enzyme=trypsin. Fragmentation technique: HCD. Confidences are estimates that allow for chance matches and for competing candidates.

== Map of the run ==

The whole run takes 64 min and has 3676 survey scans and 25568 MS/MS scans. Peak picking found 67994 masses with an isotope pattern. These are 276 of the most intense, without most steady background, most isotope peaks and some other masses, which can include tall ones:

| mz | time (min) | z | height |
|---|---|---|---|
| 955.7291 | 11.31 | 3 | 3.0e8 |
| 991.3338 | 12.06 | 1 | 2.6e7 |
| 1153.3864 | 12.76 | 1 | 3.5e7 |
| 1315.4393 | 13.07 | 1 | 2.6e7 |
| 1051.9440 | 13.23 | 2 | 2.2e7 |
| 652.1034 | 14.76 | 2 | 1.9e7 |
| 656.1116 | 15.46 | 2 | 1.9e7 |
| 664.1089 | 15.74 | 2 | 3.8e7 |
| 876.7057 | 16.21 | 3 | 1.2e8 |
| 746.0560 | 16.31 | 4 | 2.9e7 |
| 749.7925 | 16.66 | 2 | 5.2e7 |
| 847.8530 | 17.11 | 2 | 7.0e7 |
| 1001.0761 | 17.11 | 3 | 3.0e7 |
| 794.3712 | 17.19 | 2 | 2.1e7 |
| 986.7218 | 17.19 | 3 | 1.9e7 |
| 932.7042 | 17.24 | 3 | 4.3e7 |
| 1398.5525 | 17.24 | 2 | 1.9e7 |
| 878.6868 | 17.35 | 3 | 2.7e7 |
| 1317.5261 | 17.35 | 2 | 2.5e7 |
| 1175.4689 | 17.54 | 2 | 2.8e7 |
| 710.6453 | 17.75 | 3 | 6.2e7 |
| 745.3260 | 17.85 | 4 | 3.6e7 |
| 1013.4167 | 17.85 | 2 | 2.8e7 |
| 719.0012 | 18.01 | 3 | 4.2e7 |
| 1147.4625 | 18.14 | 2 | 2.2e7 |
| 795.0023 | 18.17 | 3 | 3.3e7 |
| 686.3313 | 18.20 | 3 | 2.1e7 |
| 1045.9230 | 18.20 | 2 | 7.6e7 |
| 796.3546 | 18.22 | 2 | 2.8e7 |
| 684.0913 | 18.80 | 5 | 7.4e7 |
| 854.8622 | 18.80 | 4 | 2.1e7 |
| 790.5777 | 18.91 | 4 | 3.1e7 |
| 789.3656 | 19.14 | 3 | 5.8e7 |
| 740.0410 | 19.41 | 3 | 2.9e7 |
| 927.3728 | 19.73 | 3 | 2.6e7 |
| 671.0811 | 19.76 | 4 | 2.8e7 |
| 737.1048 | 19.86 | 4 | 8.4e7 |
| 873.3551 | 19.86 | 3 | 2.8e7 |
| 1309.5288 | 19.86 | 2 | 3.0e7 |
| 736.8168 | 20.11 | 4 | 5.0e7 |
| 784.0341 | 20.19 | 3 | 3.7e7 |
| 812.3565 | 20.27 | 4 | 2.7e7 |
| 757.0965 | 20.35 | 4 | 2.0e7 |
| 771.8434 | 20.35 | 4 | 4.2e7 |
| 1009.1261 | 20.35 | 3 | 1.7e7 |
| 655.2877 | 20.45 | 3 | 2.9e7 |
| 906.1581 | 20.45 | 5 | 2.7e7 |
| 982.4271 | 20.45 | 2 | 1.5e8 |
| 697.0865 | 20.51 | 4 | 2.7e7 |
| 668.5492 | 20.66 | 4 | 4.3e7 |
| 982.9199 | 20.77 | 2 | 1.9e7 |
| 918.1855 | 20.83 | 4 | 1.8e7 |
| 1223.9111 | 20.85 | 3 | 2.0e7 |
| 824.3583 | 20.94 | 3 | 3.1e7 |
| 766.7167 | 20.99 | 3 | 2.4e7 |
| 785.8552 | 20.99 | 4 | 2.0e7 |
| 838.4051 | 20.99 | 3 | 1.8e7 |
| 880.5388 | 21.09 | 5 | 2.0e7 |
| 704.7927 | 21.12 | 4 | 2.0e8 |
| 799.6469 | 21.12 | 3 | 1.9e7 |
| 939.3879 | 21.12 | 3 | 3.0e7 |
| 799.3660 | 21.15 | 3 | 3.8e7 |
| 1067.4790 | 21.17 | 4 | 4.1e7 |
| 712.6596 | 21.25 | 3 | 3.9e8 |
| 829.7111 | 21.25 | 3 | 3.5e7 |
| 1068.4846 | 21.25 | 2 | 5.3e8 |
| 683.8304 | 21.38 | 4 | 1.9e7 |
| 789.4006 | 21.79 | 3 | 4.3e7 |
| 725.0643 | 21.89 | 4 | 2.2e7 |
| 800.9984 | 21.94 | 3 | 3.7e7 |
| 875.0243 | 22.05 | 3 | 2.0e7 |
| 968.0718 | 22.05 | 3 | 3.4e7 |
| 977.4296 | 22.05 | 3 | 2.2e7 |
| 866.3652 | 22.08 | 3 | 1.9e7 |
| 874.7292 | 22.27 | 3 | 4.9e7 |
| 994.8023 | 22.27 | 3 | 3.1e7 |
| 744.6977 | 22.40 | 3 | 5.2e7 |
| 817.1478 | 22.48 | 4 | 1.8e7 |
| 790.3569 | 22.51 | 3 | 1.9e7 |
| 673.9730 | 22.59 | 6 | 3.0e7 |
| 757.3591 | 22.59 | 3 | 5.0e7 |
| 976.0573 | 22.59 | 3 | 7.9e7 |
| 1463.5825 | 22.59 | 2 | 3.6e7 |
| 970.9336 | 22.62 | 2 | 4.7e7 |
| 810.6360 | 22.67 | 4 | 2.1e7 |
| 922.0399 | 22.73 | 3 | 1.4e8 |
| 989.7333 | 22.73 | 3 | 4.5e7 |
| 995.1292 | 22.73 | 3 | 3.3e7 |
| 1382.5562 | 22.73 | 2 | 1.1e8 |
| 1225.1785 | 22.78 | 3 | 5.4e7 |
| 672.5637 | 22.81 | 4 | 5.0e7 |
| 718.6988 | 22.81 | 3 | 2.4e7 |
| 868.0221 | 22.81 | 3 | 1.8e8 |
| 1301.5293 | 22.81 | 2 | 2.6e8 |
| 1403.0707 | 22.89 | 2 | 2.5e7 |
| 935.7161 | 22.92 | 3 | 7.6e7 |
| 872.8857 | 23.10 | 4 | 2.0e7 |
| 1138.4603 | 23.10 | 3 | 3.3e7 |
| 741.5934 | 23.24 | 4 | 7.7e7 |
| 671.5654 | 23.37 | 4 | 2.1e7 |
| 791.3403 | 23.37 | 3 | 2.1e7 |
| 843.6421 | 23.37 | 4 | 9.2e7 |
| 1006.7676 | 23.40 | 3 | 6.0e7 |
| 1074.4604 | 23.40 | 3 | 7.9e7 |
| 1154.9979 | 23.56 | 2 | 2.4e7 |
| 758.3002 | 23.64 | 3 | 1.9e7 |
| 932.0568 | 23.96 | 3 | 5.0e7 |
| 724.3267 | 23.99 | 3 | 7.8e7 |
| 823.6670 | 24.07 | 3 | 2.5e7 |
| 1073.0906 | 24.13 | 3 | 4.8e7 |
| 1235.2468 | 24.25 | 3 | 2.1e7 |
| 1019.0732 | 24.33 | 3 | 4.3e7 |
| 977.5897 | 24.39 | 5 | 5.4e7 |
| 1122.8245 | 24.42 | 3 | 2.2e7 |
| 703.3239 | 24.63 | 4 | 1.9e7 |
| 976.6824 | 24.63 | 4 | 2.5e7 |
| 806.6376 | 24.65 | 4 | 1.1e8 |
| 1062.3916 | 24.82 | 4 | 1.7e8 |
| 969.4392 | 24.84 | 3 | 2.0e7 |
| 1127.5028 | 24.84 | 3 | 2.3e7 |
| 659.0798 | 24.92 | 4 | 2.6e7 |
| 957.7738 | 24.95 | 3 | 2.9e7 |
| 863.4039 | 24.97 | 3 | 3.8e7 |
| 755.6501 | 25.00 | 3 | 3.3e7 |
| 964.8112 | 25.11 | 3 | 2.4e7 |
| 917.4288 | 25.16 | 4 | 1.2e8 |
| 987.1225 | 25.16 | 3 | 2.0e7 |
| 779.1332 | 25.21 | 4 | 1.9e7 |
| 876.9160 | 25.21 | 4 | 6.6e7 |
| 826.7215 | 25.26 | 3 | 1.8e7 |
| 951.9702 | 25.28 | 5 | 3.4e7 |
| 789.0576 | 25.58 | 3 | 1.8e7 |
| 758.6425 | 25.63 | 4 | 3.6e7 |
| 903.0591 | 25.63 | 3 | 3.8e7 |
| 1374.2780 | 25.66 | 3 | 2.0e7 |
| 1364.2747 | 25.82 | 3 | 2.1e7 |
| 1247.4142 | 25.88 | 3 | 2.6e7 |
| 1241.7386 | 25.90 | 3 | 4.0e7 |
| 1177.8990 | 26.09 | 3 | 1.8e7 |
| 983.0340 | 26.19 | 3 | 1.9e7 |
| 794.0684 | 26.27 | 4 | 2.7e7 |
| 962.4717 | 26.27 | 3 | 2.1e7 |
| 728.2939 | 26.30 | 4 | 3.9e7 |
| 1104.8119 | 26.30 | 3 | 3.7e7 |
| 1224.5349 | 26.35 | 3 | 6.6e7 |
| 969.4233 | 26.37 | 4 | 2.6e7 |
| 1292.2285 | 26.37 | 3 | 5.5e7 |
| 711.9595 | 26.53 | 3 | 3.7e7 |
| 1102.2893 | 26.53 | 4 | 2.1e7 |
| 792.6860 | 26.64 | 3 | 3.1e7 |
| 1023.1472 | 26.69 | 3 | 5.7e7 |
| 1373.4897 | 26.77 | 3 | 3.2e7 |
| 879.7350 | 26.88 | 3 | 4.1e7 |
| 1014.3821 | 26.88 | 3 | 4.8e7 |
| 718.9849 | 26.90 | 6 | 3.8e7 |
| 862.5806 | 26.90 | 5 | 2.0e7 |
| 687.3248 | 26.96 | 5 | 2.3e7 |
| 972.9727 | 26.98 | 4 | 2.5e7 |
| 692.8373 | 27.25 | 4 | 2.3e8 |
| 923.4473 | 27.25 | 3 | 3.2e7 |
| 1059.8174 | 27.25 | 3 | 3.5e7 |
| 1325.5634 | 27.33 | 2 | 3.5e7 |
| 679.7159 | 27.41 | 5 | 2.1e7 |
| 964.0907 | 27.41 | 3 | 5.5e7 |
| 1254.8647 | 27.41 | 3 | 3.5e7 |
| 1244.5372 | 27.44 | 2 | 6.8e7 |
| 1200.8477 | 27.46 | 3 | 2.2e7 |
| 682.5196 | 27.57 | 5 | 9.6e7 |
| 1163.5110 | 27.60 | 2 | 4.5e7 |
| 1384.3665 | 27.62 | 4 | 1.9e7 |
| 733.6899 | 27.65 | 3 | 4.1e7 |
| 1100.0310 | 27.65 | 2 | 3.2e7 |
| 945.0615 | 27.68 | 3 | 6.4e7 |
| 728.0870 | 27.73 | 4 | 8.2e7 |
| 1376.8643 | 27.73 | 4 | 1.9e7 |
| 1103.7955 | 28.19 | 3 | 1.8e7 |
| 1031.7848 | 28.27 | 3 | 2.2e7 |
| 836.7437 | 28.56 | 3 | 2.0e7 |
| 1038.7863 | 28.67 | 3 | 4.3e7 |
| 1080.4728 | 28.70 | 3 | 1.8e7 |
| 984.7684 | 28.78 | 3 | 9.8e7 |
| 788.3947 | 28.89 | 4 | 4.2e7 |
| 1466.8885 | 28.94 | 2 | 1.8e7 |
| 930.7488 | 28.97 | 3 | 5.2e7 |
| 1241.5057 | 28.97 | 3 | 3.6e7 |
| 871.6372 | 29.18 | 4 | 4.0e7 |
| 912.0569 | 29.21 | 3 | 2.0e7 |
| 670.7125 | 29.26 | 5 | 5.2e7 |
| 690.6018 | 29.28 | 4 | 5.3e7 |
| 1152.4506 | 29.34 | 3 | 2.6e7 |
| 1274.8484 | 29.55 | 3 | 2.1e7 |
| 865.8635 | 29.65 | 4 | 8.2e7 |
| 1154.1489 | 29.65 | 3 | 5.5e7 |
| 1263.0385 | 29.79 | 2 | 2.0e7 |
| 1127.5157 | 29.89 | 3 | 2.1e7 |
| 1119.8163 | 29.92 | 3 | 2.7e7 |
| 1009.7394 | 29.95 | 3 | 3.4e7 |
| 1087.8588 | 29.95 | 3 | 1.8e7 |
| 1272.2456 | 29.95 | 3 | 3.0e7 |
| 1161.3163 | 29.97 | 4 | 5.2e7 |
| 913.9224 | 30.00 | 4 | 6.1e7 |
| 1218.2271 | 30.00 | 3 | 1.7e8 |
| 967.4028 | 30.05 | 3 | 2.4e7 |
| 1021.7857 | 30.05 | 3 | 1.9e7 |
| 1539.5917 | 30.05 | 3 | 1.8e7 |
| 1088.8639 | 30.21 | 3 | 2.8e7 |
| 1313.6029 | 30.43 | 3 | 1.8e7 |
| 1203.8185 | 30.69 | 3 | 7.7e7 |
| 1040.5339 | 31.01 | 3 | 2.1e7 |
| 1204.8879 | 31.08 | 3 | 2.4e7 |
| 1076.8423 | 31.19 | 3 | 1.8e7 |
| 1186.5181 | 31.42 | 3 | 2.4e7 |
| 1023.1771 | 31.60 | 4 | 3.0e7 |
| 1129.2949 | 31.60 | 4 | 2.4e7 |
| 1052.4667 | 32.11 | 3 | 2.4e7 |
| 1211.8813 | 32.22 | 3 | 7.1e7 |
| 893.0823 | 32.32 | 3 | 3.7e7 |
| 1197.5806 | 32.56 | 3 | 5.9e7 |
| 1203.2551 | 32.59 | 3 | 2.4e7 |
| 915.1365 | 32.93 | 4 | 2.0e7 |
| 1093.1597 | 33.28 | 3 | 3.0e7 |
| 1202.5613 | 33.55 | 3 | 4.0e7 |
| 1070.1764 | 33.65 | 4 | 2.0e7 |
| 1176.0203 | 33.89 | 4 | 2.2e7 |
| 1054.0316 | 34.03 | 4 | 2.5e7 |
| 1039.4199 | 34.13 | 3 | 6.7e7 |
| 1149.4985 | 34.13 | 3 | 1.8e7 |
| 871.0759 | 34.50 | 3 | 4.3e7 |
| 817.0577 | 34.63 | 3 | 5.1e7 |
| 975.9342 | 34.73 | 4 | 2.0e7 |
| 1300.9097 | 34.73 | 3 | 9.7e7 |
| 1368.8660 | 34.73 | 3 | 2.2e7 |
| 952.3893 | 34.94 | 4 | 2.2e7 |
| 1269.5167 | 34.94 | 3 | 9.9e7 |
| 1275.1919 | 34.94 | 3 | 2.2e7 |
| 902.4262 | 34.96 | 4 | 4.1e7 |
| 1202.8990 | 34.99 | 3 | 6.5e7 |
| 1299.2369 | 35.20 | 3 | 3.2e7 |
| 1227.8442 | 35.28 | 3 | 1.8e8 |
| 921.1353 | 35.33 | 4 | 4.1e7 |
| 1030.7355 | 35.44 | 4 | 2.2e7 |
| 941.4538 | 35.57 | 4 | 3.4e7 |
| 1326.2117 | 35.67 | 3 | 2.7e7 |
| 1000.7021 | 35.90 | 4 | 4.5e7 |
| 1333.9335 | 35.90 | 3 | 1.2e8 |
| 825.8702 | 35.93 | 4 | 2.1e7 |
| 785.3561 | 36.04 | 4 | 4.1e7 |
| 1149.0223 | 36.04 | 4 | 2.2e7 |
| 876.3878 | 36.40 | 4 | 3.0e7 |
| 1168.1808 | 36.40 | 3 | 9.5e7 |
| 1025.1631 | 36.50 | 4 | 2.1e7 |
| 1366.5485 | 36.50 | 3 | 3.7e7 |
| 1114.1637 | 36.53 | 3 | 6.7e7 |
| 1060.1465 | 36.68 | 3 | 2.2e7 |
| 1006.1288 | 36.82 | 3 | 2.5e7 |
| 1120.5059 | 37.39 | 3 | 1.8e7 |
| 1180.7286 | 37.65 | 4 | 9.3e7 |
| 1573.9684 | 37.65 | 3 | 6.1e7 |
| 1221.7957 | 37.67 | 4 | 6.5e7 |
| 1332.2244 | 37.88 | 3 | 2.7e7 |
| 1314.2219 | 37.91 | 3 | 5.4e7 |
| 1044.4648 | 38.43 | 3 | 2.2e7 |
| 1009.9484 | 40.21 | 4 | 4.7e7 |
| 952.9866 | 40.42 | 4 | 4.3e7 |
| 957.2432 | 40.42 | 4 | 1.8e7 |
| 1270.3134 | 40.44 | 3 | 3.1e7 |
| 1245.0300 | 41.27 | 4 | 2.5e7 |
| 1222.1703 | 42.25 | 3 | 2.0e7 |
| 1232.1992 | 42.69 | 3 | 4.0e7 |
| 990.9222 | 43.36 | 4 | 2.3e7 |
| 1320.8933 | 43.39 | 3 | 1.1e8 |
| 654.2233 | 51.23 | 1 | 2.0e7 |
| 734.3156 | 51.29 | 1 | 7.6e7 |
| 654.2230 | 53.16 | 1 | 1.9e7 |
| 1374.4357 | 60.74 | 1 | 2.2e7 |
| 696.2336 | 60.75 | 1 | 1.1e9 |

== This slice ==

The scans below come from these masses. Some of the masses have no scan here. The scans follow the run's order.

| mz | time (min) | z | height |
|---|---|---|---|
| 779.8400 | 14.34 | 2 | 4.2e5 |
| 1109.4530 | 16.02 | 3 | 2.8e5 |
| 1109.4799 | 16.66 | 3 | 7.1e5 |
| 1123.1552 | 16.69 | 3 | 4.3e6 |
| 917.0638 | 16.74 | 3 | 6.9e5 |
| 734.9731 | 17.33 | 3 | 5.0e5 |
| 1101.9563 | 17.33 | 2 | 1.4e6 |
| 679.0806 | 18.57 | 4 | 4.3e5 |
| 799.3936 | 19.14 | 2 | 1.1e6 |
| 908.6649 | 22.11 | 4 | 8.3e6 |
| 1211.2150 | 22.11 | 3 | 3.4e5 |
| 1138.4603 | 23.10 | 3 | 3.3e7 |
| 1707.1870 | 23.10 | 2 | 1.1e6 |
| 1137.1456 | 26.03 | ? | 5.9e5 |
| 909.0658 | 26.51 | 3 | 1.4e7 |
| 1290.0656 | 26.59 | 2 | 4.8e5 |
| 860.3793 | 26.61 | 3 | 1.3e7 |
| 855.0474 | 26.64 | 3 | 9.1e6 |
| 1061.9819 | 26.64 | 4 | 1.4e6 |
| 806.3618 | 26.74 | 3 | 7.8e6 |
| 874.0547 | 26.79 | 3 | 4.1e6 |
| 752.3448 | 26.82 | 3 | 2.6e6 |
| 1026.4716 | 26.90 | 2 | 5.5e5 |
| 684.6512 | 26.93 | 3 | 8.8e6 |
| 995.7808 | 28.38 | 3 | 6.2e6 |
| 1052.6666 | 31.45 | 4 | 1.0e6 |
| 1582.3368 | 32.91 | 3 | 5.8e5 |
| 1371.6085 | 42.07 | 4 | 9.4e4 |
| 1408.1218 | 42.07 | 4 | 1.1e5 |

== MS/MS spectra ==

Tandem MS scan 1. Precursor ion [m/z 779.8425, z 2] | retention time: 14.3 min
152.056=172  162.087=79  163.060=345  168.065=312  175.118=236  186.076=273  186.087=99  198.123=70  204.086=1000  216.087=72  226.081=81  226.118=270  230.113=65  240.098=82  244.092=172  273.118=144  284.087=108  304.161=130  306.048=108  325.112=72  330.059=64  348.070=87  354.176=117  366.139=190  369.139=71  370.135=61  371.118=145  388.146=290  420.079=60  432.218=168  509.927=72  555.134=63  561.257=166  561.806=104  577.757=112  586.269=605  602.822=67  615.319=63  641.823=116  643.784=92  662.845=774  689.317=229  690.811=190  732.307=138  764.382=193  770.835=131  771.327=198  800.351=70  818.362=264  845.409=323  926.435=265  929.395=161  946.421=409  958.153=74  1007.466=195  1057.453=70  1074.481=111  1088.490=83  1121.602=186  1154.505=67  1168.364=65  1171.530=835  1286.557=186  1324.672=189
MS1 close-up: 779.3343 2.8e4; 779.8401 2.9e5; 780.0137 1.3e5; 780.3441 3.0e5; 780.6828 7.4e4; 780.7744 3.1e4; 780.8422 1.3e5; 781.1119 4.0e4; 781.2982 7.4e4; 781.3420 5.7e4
Candidates:
* SGQDPQQEQEQER (confident)
Peak identities: y1 175.118, int(GQ) 186.087, int(PQ-CO) 198.123, int(PQ) 226.118, int(QD) 244.092, b3 273.118, y2 304.161, int(PQQ) 354.176, b4-H2O 370.135, b4-NH3 371.118, b4 388.146, y3 432.218, y4 561.257, y9-NH3²⁺ 577.757, y9²⁺ 586.269, y10²⁺ 643.784, y5 689.317, parent-H2O²⁺ 770.835, parent-NH3²⁺ 771.327, y6-H2O 800.351, y6 818.362, y7-NH3 929.395, y7 946.421, y8-NH3 1057.453, y8 1074.481, y9-NH3 1154.505, y9 1171.530, y10 1286.557

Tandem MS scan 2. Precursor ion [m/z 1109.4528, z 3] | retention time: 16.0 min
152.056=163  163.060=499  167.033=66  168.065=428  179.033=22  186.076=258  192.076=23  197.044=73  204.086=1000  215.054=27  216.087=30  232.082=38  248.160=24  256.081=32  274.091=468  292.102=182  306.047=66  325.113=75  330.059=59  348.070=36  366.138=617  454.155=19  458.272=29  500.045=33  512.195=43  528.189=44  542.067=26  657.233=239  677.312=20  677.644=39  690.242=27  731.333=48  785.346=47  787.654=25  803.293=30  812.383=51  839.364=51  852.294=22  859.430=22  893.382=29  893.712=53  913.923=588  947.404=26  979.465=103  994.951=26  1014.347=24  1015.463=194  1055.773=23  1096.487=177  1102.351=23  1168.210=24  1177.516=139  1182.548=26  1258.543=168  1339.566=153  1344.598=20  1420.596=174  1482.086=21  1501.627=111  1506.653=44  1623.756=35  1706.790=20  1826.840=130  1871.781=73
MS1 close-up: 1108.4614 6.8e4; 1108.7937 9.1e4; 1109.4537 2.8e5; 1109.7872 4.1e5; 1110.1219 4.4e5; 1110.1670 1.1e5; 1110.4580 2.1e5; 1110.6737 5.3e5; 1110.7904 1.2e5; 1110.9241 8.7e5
Candidates: none found

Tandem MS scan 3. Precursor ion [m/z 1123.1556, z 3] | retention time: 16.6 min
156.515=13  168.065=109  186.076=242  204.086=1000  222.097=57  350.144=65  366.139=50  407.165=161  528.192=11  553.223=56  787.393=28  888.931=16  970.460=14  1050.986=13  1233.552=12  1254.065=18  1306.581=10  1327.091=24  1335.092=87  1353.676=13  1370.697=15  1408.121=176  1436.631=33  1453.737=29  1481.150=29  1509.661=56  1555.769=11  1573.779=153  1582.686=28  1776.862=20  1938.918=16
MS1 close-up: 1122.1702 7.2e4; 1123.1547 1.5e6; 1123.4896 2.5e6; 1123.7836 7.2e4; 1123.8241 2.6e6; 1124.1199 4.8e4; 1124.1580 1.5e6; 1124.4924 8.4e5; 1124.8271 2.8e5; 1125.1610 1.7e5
Candidates: unknown

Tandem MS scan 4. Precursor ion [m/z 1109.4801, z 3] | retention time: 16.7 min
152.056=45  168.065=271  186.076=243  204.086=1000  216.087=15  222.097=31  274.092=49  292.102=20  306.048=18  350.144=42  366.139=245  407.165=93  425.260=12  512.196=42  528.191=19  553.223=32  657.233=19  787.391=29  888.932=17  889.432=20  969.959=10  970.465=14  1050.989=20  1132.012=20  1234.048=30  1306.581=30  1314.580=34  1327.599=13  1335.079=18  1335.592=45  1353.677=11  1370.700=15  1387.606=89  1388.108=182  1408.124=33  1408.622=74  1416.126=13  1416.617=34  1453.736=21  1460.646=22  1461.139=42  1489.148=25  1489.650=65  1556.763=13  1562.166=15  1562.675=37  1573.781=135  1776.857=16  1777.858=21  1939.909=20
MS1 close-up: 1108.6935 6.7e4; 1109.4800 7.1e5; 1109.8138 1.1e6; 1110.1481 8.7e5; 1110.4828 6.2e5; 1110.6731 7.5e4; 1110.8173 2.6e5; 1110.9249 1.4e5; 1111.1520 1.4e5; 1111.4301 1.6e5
Candidates: no reliable match

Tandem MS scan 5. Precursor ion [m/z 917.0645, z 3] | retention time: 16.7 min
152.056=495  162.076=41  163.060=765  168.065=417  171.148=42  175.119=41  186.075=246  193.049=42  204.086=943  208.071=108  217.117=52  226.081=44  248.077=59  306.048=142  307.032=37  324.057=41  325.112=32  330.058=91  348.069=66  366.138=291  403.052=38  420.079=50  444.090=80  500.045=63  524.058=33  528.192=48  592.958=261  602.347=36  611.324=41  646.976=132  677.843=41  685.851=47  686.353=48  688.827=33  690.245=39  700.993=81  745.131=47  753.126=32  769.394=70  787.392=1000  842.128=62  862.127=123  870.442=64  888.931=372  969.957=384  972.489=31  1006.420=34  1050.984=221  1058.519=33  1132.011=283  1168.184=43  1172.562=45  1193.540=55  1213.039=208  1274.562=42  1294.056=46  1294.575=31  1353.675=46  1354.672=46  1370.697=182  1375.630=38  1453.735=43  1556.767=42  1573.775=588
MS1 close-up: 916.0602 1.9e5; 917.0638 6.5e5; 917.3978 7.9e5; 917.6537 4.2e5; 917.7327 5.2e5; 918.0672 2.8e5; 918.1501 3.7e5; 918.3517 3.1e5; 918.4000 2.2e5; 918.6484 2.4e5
Candidates:
* VVN[Glycan:HexNAc2Hex6]STTGTGEHLR (probable)
Peak identities: HexNAc-2H2O oxonium 168.065, a2 171.148, y1 175.119, HexNAc-H2O oxonium 186.075, HexNAc oxonium 204.086, HexHexNAc oxonium 366.138, Hex2HexNAc oxonium 528.192, Y2³⁺ 592.958, y5 611.324, Y3³⁺ 646.976, Y0²⁺ 685.851, Y0²⁺ M+1 686.353, Y4³⁺ 700.993, y7 769.394, Y1²⁺ 787.392, y8 870.442, Y2²⁺ 888.931, Y3²⁺ 969.957, Y4²⁺ 1050.984, y10 1058.519, Y5²⁺ 1132.011, y11 1172.562, Y0 1370.697, Y1 1573.775

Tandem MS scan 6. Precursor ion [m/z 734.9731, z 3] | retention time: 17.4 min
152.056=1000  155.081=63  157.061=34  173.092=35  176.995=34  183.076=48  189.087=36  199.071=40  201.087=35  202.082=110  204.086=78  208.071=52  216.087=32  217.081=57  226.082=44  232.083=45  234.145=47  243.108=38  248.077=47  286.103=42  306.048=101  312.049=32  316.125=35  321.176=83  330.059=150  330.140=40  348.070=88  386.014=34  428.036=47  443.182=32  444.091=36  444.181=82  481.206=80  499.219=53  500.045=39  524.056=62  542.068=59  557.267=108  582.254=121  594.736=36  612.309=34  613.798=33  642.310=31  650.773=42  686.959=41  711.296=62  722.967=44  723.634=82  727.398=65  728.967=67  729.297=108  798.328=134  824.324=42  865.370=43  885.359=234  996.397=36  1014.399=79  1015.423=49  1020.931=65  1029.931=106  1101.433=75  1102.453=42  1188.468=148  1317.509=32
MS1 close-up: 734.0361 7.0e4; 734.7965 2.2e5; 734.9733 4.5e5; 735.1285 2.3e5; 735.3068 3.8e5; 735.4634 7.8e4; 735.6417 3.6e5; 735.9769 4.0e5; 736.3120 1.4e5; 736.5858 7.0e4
Candidates:
* NSNQLGGNTESSESSETC[Carbamidomethyl]SSK (confident)
Peak identities: b2 202.082, y2 234.145, b3 316.125, y3 321.176, int(SNQ) 330.140, y8²⁺ 443.182, b4 444.181, y4 481.206, b5 557.267, y5 582.254, y11²⁺ 594.736, y6 711.296, parent-H2O³⁺ 728.967, parent-NH3³⁺ 729.297, y7 798.328, y8 885.359, y9-H2O 996.397, y9 1014.399, y10 1101.433, y11 1188.468, y12 1317.509

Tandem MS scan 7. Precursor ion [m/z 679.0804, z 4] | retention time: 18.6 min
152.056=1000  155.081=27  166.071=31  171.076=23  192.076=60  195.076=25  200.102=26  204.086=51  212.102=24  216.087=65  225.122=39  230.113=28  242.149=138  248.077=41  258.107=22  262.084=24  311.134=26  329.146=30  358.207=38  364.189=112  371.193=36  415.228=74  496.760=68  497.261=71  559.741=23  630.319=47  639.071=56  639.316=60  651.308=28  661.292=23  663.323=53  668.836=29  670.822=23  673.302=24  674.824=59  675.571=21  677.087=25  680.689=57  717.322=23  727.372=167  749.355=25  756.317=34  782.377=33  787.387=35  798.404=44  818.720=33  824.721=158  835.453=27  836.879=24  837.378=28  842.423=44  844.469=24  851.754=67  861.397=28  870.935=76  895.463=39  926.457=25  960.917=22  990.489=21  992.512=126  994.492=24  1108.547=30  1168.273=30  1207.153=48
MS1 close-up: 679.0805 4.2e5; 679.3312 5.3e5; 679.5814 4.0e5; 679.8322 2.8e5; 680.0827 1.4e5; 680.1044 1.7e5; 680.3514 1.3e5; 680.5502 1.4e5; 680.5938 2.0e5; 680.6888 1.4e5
Candidates:
* LQEAQM[Oxidation]QQGPEAHKEPPAPSQGPGGK (probable)
Peak identities: int(GPG) 212.102, b2-NH3 225.122, b2 242.149, int(QEA-H2O) 311.134, int(QEA) 329.146, y4 358.207, y8²⁺ 364.189, b3 371.193, y5 415.228, y11²⁺ 496.760, y11²⁺ M+1 497.261, y7 630.319, parent-NH3⁴⁺ 674.824, b6 717.322, y8 727.372, y9 798.404, y24³⁺ 824.721, y17²⁺ 842.423, b15²⁺ 861.397, y18²⁺ 870.935, y10 895.463, y19-NH3²⁺ 926.457, y20-NH3²⁺ 990.489, y11 992.512

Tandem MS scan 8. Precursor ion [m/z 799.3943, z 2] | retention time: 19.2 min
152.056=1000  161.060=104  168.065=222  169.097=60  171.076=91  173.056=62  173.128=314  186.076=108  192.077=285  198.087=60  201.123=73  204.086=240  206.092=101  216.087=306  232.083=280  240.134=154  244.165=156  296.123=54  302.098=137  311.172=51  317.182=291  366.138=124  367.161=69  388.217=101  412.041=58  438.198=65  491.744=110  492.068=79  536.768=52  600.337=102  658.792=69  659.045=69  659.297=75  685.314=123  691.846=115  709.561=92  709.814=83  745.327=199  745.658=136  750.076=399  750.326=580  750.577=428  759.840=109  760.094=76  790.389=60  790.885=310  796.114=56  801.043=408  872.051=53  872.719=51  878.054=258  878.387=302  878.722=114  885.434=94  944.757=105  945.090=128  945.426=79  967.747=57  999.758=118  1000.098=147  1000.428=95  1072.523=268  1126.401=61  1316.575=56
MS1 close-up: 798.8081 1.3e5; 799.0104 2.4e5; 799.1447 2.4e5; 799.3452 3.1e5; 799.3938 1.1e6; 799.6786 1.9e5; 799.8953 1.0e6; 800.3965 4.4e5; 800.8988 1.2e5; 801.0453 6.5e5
Candidates:
* QSPAAAPGGTDEKPSGK (possible)
Peak identities: b2-H2O 198.087, b3-NH3 296.123, b4-NH3 367.161, y4 388.217, b5-NH3 438.198, y11²⁺ 536.768, y15²⁺ 691.846, parent-H2O²⁺ 790.389, parent-NH3²⁺ 790.885, y11 1072.523

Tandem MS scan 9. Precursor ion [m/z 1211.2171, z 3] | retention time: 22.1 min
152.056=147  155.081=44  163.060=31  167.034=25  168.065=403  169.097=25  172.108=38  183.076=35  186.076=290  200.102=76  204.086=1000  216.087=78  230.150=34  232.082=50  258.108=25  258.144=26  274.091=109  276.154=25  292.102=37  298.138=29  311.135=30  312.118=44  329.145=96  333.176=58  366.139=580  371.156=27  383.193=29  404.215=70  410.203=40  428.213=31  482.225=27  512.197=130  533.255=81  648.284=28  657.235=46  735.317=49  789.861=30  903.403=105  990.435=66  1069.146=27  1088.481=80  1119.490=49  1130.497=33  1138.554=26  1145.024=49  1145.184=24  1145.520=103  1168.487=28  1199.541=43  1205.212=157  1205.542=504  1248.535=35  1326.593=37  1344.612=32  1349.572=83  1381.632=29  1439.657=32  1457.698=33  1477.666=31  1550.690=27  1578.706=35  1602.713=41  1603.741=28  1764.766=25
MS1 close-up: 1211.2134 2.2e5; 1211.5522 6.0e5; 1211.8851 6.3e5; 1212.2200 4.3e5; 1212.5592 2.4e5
Candidates:
* QAEVANQETKEDLPAENGETKTEESPASDEAGEK (confident)
Peak identities: a2 172.108, b2-NH3 183.076, b2 200.102, int(EAG) 258.108, y2-H2O 258.144, y2 276.154, int(PAE) 298.138, b3-H2O 311.135, b3-NH3 312.118, b3 329.145, y3 333.176, int(PASD) 371.156, y4 404.215, b4-H2O 410.203, b4 428.213, b5-NH3 482.225, y5 533.255, y6 648.284, y7 735.317, y15²⁺ 789.861, y9 903.403, y10 990.435, y21²⁺ 1088.481, y11 1119.490, y22²⁺ 1145.024, y22²⁺ M+1 1145.520, parent-H2O³⁺ 1205.212, parent-NH3³⁺ 1205.542, y12 1248.535, b12-NH3 1326.593, y13 1349.572, y26²⁺ 1381.632, b13-NH3 1439.657, y14 1477.666, y15 1578.706, y30²⁺ 1602.713, y17 1764.766

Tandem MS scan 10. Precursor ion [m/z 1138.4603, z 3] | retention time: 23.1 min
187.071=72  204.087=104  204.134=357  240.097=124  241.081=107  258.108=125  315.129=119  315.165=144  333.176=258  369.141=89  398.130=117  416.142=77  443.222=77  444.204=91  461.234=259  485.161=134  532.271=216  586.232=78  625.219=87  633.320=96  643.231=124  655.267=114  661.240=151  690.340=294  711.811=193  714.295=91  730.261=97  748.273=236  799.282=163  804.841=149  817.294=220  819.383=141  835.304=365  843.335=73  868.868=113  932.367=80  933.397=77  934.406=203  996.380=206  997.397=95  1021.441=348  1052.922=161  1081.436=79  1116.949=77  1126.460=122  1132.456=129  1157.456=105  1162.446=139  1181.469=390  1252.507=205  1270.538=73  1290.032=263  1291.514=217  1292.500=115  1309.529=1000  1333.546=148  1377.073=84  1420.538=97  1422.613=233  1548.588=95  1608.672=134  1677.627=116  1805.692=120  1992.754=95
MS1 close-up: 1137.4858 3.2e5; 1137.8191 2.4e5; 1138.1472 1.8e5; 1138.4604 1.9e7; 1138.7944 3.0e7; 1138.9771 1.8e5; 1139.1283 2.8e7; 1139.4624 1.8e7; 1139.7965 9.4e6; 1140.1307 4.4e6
Candidates:
* EGGGDSSASSPTEEEQEQGEIGAC[Carbamidomethyl]SDEGTAQEGK (confident)
Peak identities: b2 187.071, y2 204.134, int(EQ-H2O) 240.097, int(EQ) 258.108, int(EQG) 315.129, y3-H2O 315.165, y3 333.176, b5-H2O 398.130, b5 416.142, y4-H2O 443.222, y4-NH3 444.204, y4 461.234, b6-H2O 485.161, y5 532.271, int(PTEEE) 586.232, y6 633.320, b8-H2O 643.231, y13²⁺ 655.267, b8 661.240, y7 690.340, y14²⁺ 711.811, int(PTEEEQ) 714.295, b9-H2O 730.261, b9 748.273, y16²⁺ 804.841, b10-H2O 817.294, y8 819.383, b10 835.304, y17²⁺ 868.868, y18²⁺ 933.397, y9 934.406, y10 1021.441, y21²⁺ 1126.460, parent-H2O³⁺ 1132.456, b13 1162.446, y11 1181.469, y12 1252.507, y24²⁺ 1290.032, y13-NH3 1292.500, y13 1309.529, y25²⁺ 1333.546, y26²⁺ 1377.073, b15 1420.538, y14 1422.613, b16 1548.588, y16 1608.672, b17 1677.627, b18 1805.692

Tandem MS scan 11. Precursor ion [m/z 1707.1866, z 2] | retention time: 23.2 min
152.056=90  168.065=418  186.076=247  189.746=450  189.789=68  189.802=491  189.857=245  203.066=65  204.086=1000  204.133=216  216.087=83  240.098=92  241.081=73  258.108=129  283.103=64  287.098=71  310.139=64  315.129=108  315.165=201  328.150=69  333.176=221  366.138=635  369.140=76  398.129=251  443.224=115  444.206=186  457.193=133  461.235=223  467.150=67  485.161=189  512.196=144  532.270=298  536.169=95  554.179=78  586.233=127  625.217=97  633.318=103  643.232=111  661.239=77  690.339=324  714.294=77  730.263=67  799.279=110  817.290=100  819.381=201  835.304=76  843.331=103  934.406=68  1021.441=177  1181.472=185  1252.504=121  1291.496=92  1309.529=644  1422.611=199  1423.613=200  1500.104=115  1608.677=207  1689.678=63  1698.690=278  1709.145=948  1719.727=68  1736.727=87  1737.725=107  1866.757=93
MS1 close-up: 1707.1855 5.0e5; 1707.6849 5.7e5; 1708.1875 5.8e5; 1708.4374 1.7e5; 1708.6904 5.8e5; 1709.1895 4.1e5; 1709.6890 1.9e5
Same neutral mass as scan 10, at another charge and at about the same time. Shared peaks include that scan's y8, y9, y10, y11, y12, y13, y14 and y16.
Candidates:
* EGGGDSSASSPTEEEQEQGEIGAC[Carbamidomethyl]SDEGTAQEGK (confident)
Peak identities: int(DS) 203.066, y2 204.133, int(EQ-H2O) 240.098, int(EQ) 258.108, b4-H2O 283.103, int(GGGD) 287.098, int(PTE-H2O) 310.139, int(EQG) 315.129, y3-H2O 315.165, int(PTE) 328.150, y3 333.176, b5-H2O 398.129, y4-H2O 443.224, y4-NH3 444.206, int(PTEE) 457.193, y4 461.235, b6-H2O 485.161, y5 532.270, int(PTEEE) 586.233, y6 633.318, b8-H2O 643.232, b8 661.239, y7 690.339, int(PTEEEQ) 714.294, b9-H2O 730.263, b10-H2O 817.290, y8 819.381, b10 835.304, y9 934.406, y10 1021.441, y11 1181.472, y12 1252.504, b14 1291.496, y13 1309.529, y14 1422.611, y14 M+1 1423.613, y16 1608.677, y17 1736.727, y17 M+1 1737.725

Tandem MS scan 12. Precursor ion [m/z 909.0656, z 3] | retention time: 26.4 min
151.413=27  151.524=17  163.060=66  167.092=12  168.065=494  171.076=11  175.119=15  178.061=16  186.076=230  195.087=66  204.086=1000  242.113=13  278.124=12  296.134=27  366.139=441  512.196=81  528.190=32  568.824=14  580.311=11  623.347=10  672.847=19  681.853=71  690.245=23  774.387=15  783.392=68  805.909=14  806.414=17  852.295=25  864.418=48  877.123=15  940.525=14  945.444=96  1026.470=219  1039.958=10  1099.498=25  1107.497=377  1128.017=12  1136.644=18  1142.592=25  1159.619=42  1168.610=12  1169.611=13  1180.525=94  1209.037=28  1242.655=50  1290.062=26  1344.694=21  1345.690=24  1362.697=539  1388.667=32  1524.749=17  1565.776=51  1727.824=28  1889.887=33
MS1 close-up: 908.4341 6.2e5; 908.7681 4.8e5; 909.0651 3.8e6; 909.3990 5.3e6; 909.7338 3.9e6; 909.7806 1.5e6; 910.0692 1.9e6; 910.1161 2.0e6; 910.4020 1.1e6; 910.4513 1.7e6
Candidates:
* GHTLTLN[Glycan:HexNAc3Hex5Fuc1]FTR (probable)
Peak identities: a2 167.092, HexNAc-2H2O oxonium 168.065, y1 175.119, HexNAc-H2O oxonium 186.076, b2 195.087, HexNAc oxonium 204.086, b3-H2O 278.124, b3 296.134, HexHexNAc oxonium 366.139, HexHexNAcFuc oxonium 512.196, Hex2HexNAc oxonium 528.190, Y0²⁺ 580.311, b6 623.347, Y1²⁺ 681.853, Y2²⁺ 783.392, Y3²⁺ 864.418, Y4²⁺ 945.444, Y5²⁺ 1026.470, Y0 1159.619, Y1 1362.697, Y2 1565.776, Y3 1727.824, Y4 1889.887

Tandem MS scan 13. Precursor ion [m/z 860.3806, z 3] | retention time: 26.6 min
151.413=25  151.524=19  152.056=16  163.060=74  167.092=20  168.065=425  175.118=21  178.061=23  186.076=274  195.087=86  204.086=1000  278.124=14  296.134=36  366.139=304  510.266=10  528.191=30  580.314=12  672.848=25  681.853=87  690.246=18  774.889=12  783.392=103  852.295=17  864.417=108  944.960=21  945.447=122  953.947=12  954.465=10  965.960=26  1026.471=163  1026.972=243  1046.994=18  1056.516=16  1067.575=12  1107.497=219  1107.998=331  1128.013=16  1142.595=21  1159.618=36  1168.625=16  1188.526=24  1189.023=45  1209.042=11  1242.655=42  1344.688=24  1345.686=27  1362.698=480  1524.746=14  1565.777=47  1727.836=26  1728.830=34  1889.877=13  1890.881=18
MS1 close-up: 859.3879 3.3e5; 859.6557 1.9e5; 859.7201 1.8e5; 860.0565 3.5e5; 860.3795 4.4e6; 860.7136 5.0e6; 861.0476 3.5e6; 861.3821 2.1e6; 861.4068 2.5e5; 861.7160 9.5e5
Candidates:
* GHTLTLN[Glycan:HexNAc3Hex5]FTR (probable)
Peak identities: a2 167.092, HexNAc-2H2O oxonium 168.065, y1 175.118, HexNAc-H2O oxonium 186.076, b2 195.087, HexNAc oxonium 204.086, b3-H2O 278.124, b3 296.134, HexHexNAc oxonium 366.139, b5 510.266, Hex2HexNAc oxonium 528.191, Y0²⁺ 580.314, Y1²⁺ 681.853, Y2²⁺ 783.392, Y3²⁺ 864.417, Y4²⁺ 945.447, Y5²⁺ 1026.471, Y5²⁺ M+1 1026.972, Y0 1159.618, Y1 1362.698, Y2 1565.777, Y3 1727.836, Y3 M+1 1728.830, Y4 1889.877, Y4 M+1 1890.881

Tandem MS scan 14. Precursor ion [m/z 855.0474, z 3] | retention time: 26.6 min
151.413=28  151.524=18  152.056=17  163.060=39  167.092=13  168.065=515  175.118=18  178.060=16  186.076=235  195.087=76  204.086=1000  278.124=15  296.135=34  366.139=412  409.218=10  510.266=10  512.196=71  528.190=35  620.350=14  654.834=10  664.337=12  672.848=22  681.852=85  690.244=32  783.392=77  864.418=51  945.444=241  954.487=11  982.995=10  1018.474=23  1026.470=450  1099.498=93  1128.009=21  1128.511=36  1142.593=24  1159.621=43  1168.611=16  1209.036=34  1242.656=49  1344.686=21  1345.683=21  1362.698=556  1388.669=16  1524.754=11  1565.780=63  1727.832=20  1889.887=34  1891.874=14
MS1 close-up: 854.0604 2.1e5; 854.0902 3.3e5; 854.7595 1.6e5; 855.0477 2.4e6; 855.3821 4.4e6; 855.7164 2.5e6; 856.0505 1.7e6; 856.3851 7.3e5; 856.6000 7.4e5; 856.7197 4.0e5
Candidates:
* GHTLTLN[Glycan:HexNAc3Hex4Fuc1]FTR (probable)
Peak identities: a2 167.092, HexNAc-2H2O oxonium 168.065, y1 175.118, HexNAc-H2O oxonium 186.076, b2 195.087, HexNAc oxonium 204.086, b3-H2O 278.124, b3 296.135, HexHexNAc oxonium 366.139, b4 409.218, b5 510.266, HexHexNAcFuc oxonium 512.196, Hex2HexNAc oxonium 528.190, Y1²⁺ 681.852, Y2²⁺ 783.392, Y3²⁺ 864.418, Y4²⁺ 945.444, Y5²⁺ 1026.470, Y0 1159.621, Y1 1362.698, Y2 1565.780, Y3 1727.832, Y4 1889.887

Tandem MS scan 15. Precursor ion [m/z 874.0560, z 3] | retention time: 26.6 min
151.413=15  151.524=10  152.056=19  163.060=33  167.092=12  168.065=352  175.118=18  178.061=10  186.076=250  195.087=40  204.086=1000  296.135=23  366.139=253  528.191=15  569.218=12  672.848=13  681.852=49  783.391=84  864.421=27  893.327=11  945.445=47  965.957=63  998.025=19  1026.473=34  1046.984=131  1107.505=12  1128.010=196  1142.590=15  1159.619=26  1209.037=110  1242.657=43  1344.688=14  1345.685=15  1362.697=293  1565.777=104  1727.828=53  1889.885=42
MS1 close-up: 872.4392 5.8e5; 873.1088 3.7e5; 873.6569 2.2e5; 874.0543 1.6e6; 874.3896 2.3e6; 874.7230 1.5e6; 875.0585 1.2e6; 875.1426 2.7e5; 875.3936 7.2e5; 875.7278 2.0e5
Candidates:
* GHTLTLN[Glycan:HexNAc4Hex4]FTR (probable)
Peak identities: a2 167.092, HexNAc-2H2O oxonium 168.065, y1 175.118, HexNAc-H2O oxonium 186.076, b2 195.087, HexNAc oxonium 204.086, b3 296.135, HexHexNAc oxonium 366.139, Hex2HexNAc oxonium 528.191, Y1²⁺ 681.852, Y2²⁺ 783.391, Y3²⁺ 864.421, Y4²⁺ 945.445, Y5²⁺ 1026.473, Y0 1159.619, Y1 1362.697, Y2 1565.777, Y3 1727.828, Y4 1889.885

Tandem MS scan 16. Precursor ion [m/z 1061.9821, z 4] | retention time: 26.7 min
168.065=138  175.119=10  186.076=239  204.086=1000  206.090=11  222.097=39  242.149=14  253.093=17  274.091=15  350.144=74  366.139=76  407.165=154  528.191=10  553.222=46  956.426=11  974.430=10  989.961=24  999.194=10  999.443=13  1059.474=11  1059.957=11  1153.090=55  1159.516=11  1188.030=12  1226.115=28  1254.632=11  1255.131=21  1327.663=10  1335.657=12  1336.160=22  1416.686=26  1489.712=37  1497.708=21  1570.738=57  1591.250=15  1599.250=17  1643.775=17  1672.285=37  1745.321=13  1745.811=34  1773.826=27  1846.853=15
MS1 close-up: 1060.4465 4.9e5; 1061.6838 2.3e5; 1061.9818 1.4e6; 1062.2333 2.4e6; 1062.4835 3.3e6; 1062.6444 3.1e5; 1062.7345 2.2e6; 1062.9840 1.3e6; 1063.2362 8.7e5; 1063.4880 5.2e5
Candidates: unidentified

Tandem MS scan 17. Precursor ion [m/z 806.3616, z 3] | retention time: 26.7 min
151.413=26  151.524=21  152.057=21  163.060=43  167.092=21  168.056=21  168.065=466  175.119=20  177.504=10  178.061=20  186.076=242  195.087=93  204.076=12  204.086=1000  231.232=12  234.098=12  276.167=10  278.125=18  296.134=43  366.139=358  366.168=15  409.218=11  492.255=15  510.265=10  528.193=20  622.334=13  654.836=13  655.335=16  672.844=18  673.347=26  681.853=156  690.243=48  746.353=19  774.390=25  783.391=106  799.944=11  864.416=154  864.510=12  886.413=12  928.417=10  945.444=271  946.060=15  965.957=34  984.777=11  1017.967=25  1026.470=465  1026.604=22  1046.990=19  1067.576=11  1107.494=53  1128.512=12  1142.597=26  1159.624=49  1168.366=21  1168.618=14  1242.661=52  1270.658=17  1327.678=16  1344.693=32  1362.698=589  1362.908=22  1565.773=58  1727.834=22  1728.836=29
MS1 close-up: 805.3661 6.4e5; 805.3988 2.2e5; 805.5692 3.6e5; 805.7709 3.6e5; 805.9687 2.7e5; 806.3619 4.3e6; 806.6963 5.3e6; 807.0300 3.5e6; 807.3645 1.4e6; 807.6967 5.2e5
Candidates:
* GHTLTLN[Glycan:HexNAc3Hex4]FTR (probable)
Peak identities: a2 167.092, HexNAc-2H2O oxonium 168.065, y1 175.119, HexNAc-H2O oxonium 186.076, b2 195.087, HexNAc oxonium 204.086, y2 276.167, b3-H2O 278.125, b3 296.134, HexHexNAc oxonium 366.139, b4 409.218, b5-H2O 492.255, b5 510.265, Hex2HexNAc oxonium 528.193, Y1²⁺ 681.853, Y2²⁺ 783.391, Y3²⁺ 864.416, Y4²⁺ 945.444, Y5²⁺ 1026.470, Y0 1159.624, Y1 1362.698, Y2 1565.773, Y3 1727.834, Y3 M+1 1728.836

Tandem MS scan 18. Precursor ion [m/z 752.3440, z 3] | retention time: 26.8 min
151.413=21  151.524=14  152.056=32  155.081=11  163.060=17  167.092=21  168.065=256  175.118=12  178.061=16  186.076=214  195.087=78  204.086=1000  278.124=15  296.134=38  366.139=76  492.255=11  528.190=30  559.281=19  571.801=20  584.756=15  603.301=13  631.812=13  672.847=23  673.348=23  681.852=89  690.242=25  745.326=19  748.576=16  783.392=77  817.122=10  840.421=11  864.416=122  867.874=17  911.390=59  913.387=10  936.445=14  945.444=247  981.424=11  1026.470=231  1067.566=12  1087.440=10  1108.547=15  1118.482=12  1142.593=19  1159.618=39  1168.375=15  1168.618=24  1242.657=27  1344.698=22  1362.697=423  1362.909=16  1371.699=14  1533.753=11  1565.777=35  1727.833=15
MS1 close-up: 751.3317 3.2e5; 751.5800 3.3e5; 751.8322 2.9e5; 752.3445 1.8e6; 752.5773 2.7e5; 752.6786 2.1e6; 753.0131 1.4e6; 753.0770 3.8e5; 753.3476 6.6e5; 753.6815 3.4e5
Candidates:
* GHTLTLN[Glycan:HexNAc3Hex3]FTR (probable)
Peak identities: a2 167.092, HexNAc-2H2O oxonium 168.065, y1 175.118, HexNAc-H2O oxonium 186.076, b2 195.087, HexNAc oxonium 204.086, b3-H2O 278.124, b3 296.134, HexHexNAc oxonium 366.139, b5-H2O 492.255, Hex2HexNAc oxonium 528.190, Y1²⁺ 681.852, Y2²⁺ 783.392, Y3²⁺ 864.416, Y4²⁺ 945.444, Y5²⁺ 1026.470, Y0 1159.618, Y1 1362.697, Y2 1565.777, Y3 1727.833

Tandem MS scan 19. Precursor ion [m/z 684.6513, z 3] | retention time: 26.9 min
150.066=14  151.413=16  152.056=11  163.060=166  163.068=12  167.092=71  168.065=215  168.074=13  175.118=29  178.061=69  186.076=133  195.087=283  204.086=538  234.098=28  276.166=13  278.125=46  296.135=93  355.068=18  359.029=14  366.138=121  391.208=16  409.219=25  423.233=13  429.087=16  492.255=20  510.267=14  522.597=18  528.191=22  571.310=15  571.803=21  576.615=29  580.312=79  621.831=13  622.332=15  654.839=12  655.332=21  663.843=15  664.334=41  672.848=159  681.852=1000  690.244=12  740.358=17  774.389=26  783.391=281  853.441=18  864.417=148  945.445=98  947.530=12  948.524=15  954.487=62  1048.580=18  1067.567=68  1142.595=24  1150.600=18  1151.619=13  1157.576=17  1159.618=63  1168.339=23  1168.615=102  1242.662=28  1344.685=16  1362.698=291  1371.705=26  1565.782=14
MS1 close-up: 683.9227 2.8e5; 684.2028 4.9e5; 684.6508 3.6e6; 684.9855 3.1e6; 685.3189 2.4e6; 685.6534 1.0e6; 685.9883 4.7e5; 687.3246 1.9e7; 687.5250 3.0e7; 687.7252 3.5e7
Candidates:
* GHTLTLN[Glycan:HexNAc2Hex3]FTR (probable)
Peak identities: a2 167.092, HexNAc-2H2O oxonium 168.065, y1 175.118, HexNAc-H2O oxonium 186.076, b2 195.087, HexNAc oxonium 204.086, y2 276.166, b3-H2O 278.125, b3 296.135, HexHexNAc oxonium 366.138, b4-H2O 391.208, b4 409.219, y3 423.233, b5-H2O 492.255, b5 510.267, Y2³⁺ 522.597, Hex2HexNAc oxonium 528.191, Y3³⁺ 576.615, Y0²⁺ 580.312, Y1²⁺ 681.852, Y2²⁺ 783.391, Y3²⁺ 864.417, Y4²⁺ 945.445, y8-H2O 947.530, Y0 1159.618, Y1 1362.698, Y2 1565.782

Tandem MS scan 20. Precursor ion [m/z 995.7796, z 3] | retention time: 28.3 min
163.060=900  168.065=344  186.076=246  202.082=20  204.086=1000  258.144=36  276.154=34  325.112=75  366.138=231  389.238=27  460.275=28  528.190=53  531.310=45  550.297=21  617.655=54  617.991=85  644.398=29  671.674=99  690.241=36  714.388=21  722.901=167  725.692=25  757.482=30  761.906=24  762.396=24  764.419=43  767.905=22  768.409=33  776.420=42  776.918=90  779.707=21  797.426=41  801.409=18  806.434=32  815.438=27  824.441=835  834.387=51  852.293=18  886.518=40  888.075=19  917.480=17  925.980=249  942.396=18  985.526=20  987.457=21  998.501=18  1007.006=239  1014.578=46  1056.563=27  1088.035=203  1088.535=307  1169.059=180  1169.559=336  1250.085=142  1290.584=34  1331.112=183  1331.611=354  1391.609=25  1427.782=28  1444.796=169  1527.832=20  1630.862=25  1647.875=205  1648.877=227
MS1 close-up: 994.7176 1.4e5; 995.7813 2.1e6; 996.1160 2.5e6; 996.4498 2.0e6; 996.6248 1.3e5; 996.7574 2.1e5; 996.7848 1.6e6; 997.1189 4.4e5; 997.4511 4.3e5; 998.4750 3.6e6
Candidates:
* NSTKQEILAALEK with an N-glycan of about 1541 Da, composition not settled (probable)
Peak identities: HexNAc-2H2O oxonium 168.065, HexNAc-H2O oxonium 186.076, b2 202.082, HexNAc oxonium 204.086, y2-H2O 258.144, y2 276.154, HexHexNAc oxonium 366.138, y3 389.238, y4 460.275, Hex2HexNAc oxonium 528.190, y5 531.310, Y2³⁺ 617.655, Y2³⁺ M+1 617.991, y6 644.398, Y3³⁺ 671.674, Y0²⁺ 722.901, Y4³⁺ 725.692, y7 757.482, Y5³⁺ 779.707, b7 801.409, Y1²⁺ 824.441, y8 886.518, Y2²⁺ 925.980, b9 985.526, Y3²⁺ 1007.006, y9 1014.578, b10 1056.563, Y4²⁺ 1088.035, Y4²⁺ M+1 1088.535, Y5²⁺ 1169.059, Y5²⁺ M+1 1169.559, Y0 1444.796, Y1 1647.875, Y1 M+1 1648.877

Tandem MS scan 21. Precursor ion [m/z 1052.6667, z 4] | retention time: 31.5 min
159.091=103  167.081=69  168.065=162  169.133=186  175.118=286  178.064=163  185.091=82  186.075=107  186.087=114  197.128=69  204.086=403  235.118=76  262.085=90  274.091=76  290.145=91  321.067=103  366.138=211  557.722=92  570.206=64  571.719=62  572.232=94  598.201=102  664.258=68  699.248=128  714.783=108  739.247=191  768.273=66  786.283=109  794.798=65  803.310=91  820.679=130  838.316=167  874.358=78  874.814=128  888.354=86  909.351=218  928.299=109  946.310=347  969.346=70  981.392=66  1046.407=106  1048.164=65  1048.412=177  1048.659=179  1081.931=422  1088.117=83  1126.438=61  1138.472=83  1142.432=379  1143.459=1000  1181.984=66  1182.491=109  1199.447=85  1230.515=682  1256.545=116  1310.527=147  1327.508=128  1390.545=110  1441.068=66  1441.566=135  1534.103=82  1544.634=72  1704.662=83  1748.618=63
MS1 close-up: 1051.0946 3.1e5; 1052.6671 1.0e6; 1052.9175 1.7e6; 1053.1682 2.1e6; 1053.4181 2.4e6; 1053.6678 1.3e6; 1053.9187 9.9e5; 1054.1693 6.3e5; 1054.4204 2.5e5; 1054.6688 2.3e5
Candidates:
* GC[Carbamidomethyl]DQHTSC[Carbamidomethyl]PVGQTC[Carbamidomethyl]C[Carbamidomethyl]PSLGGSWAC[Carbamidomethyl]C[Carbamidomethyl]QLPHAVC[Carbamidomethyl]C[Carbamidomethyl]EDR (confident)
Peak identities: imm. W 159.091, int(PS-H2O) 167.081, int(PV-CO) 169.133, y1 175.118, int(PS) 185.091, int(GQ) 186.087, int(PV) 197.128, int(PH) 235.118, int(TC[Carbamidomethyl]) 262.085, y2 290.145, int(C[Carbamidomethyl]C[Carbamidomethyl]) 321.067, a5 570.206, b10²⁺ 571.719, y9²⁺ 572.232, b5 598.201, b12²⁺ 664.258, b6 699.248, b13²⁺ 714.783, y5 739.247, b7-H2O 768.273, b7 786.283, b14²⁺ 794.798, y21³⁺ 820.679, y6 838.316, b15²⁺ 874.814, y14²⁺ 888.354, y7 909.351, b8-H2O 928.299, b8 946.310, y15²⁺ 981.392, y8 1046.407, parent-H2O⁴⁺ 1048.164, parent-NH3⁴⁺ 1048.412, parent-NH3⁴⁺ M+1 1048.659, y18²⁺ 1081.931, y28³⁺ 1088.117, y9-NH3 1126.438, y19²⁺ 1138.472, b10 1142.432, y9 1143.459, y20²⁺ 1181.984, y20²⁺ M+1 1182.491, b11 1199.447, y21²⁺ 1230.515, y10 1256.545, y22²⁺ 1310.527, b12 1327.508, y23²⁺ 1390.545, y24²⁺ 1441.068, y24²⁺ M+1 1441.566, y12 1544.634, y13 1704.662, b15 1748.618

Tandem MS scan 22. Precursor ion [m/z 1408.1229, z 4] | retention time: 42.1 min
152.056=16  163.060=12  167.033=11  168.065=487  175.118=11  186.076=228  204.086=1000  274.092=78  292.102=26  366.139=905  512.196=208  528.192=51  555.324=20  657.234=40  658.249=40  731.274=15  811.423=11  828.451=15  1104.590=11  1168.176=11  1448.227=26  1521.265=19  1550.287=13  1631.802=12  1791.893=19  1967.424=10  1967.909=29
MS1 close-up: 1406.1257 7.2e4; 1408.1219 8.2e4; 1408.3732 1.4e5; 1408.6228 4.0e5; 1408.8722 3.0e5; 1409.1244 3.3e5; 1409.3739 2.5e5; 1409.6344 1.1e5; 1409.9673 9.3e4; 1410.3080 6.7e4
Candidates: no peptide assigned

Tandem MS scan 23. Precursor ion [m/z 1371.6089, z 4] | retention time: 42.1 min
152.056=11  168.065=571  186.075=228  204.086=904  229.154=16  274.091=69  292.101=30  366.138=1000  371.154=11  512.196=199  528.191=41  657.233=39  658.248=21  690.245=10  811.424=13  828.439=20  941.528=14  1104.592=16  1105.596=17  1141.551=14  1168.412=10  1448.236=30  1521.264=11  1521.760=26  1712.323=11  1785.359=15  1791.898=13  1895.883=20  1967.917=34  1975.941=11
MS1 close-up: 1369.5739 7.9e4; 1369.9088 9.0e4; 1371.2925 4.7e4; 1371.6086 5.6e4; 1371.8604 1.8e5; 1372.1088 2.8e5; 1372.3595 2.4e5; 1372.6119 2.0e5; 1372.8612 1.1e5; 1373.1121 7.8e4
Candidates: unassigned

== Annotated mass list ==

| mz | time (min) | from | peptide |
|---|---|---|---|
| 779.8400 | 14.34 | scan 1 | SGQDPQQEQEQER |
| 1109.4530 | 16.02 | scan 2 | unassigned |
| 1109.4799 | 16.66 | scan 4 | unassigned |
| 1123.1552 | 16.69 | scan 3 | unassigned |
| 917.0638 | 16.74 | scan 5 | VVN[Glycan:HexNAc2Hex6]STTGTGEHLR |
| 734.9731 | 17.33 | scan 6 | NSNQLGGNTESSESSETC[Carbamidomethyl]SSK |
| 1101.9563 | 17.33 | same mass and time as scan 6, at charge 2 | NSNQLGGNTESSESSETC[Carbamidomethyl]SSK |
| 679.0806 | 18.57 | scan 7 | LQEAQM[Oxidation]QQGPEAHKEPPAPSQGPGGK |
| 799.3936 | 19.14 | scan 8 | QSPAAAPGGTDEKPSGK (uncertain) |
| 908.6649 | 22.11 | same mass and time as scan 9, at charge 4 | QAEVANQETKEDLPAENGETKTEESPASDEAGEK |
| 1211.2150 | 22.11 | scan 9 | QAEVANQETKEDLPAENGETKTEESPASDEAGEK |
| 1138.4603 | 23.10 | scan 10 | EGGGDSSASSPTEEEQEQGEIGAC[Carbamidomethyl]SDEGTAQEGK |
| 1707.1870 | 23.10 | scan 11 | EGGGDSSASSPTEEEQEQGEIGAC[Carbamidomethyl]SDEGTAQEGK |
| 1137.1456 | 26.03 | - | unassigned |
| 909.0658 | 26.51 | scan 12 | GHTLTLN[Glycan:HexNAc3Hex5Fuc1]FTR |
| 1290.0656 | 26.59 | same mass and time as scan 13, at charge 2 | GHTLTLN[Glycan:HexNAc3Hex5]FTR |
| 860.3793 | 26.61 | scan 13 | GHTLTLN[Glycan:HexNAc3Hex5]FTR |
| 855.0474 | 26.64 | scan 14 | GHTLTLN[Glycan:HexNAc3Hex4Fuc1]FTR |
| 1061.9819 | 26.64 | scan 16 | unassigned |
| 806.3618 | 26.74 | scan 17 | GHTLTLN[Glycan:HexNAc3Hex4]FTR |
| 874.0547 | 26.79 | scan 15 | GHTLTLN[Glycan:HexNAc4Hex4]FTR |
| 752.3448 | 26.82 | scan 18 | GHTLTLN[Glycan:HexNAc3Hex3]FTR |
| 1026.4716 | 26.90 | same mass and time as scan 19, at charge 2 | GHTLTLN[Glycan:HexNAc2Hex3]FTR |
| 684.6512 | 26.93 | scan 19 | GHTLTLN[Glycan:HexNAc2Hex3]FTR |
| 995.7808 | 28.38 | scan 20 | NSTKQEILAALEK plus an N-glycan near 1541 Da; its composition is open |
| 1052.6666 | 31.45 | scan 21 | GC[Carbamidomethyl]DQHTSC[Carbamidomethyl]PVGQTC[Carbamidomethyl]C[Carbamidomethyl]PSLGGSWAC[Carbamidomethyl]C[Carbamidomethyl]QLPHAVC[Carbamidomethyl]C[Carbamidomethyl]EDR |
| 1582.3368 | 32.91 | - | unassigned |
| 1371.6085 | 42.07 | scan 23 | unassigned |
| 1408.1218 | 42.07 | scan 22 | unassigned |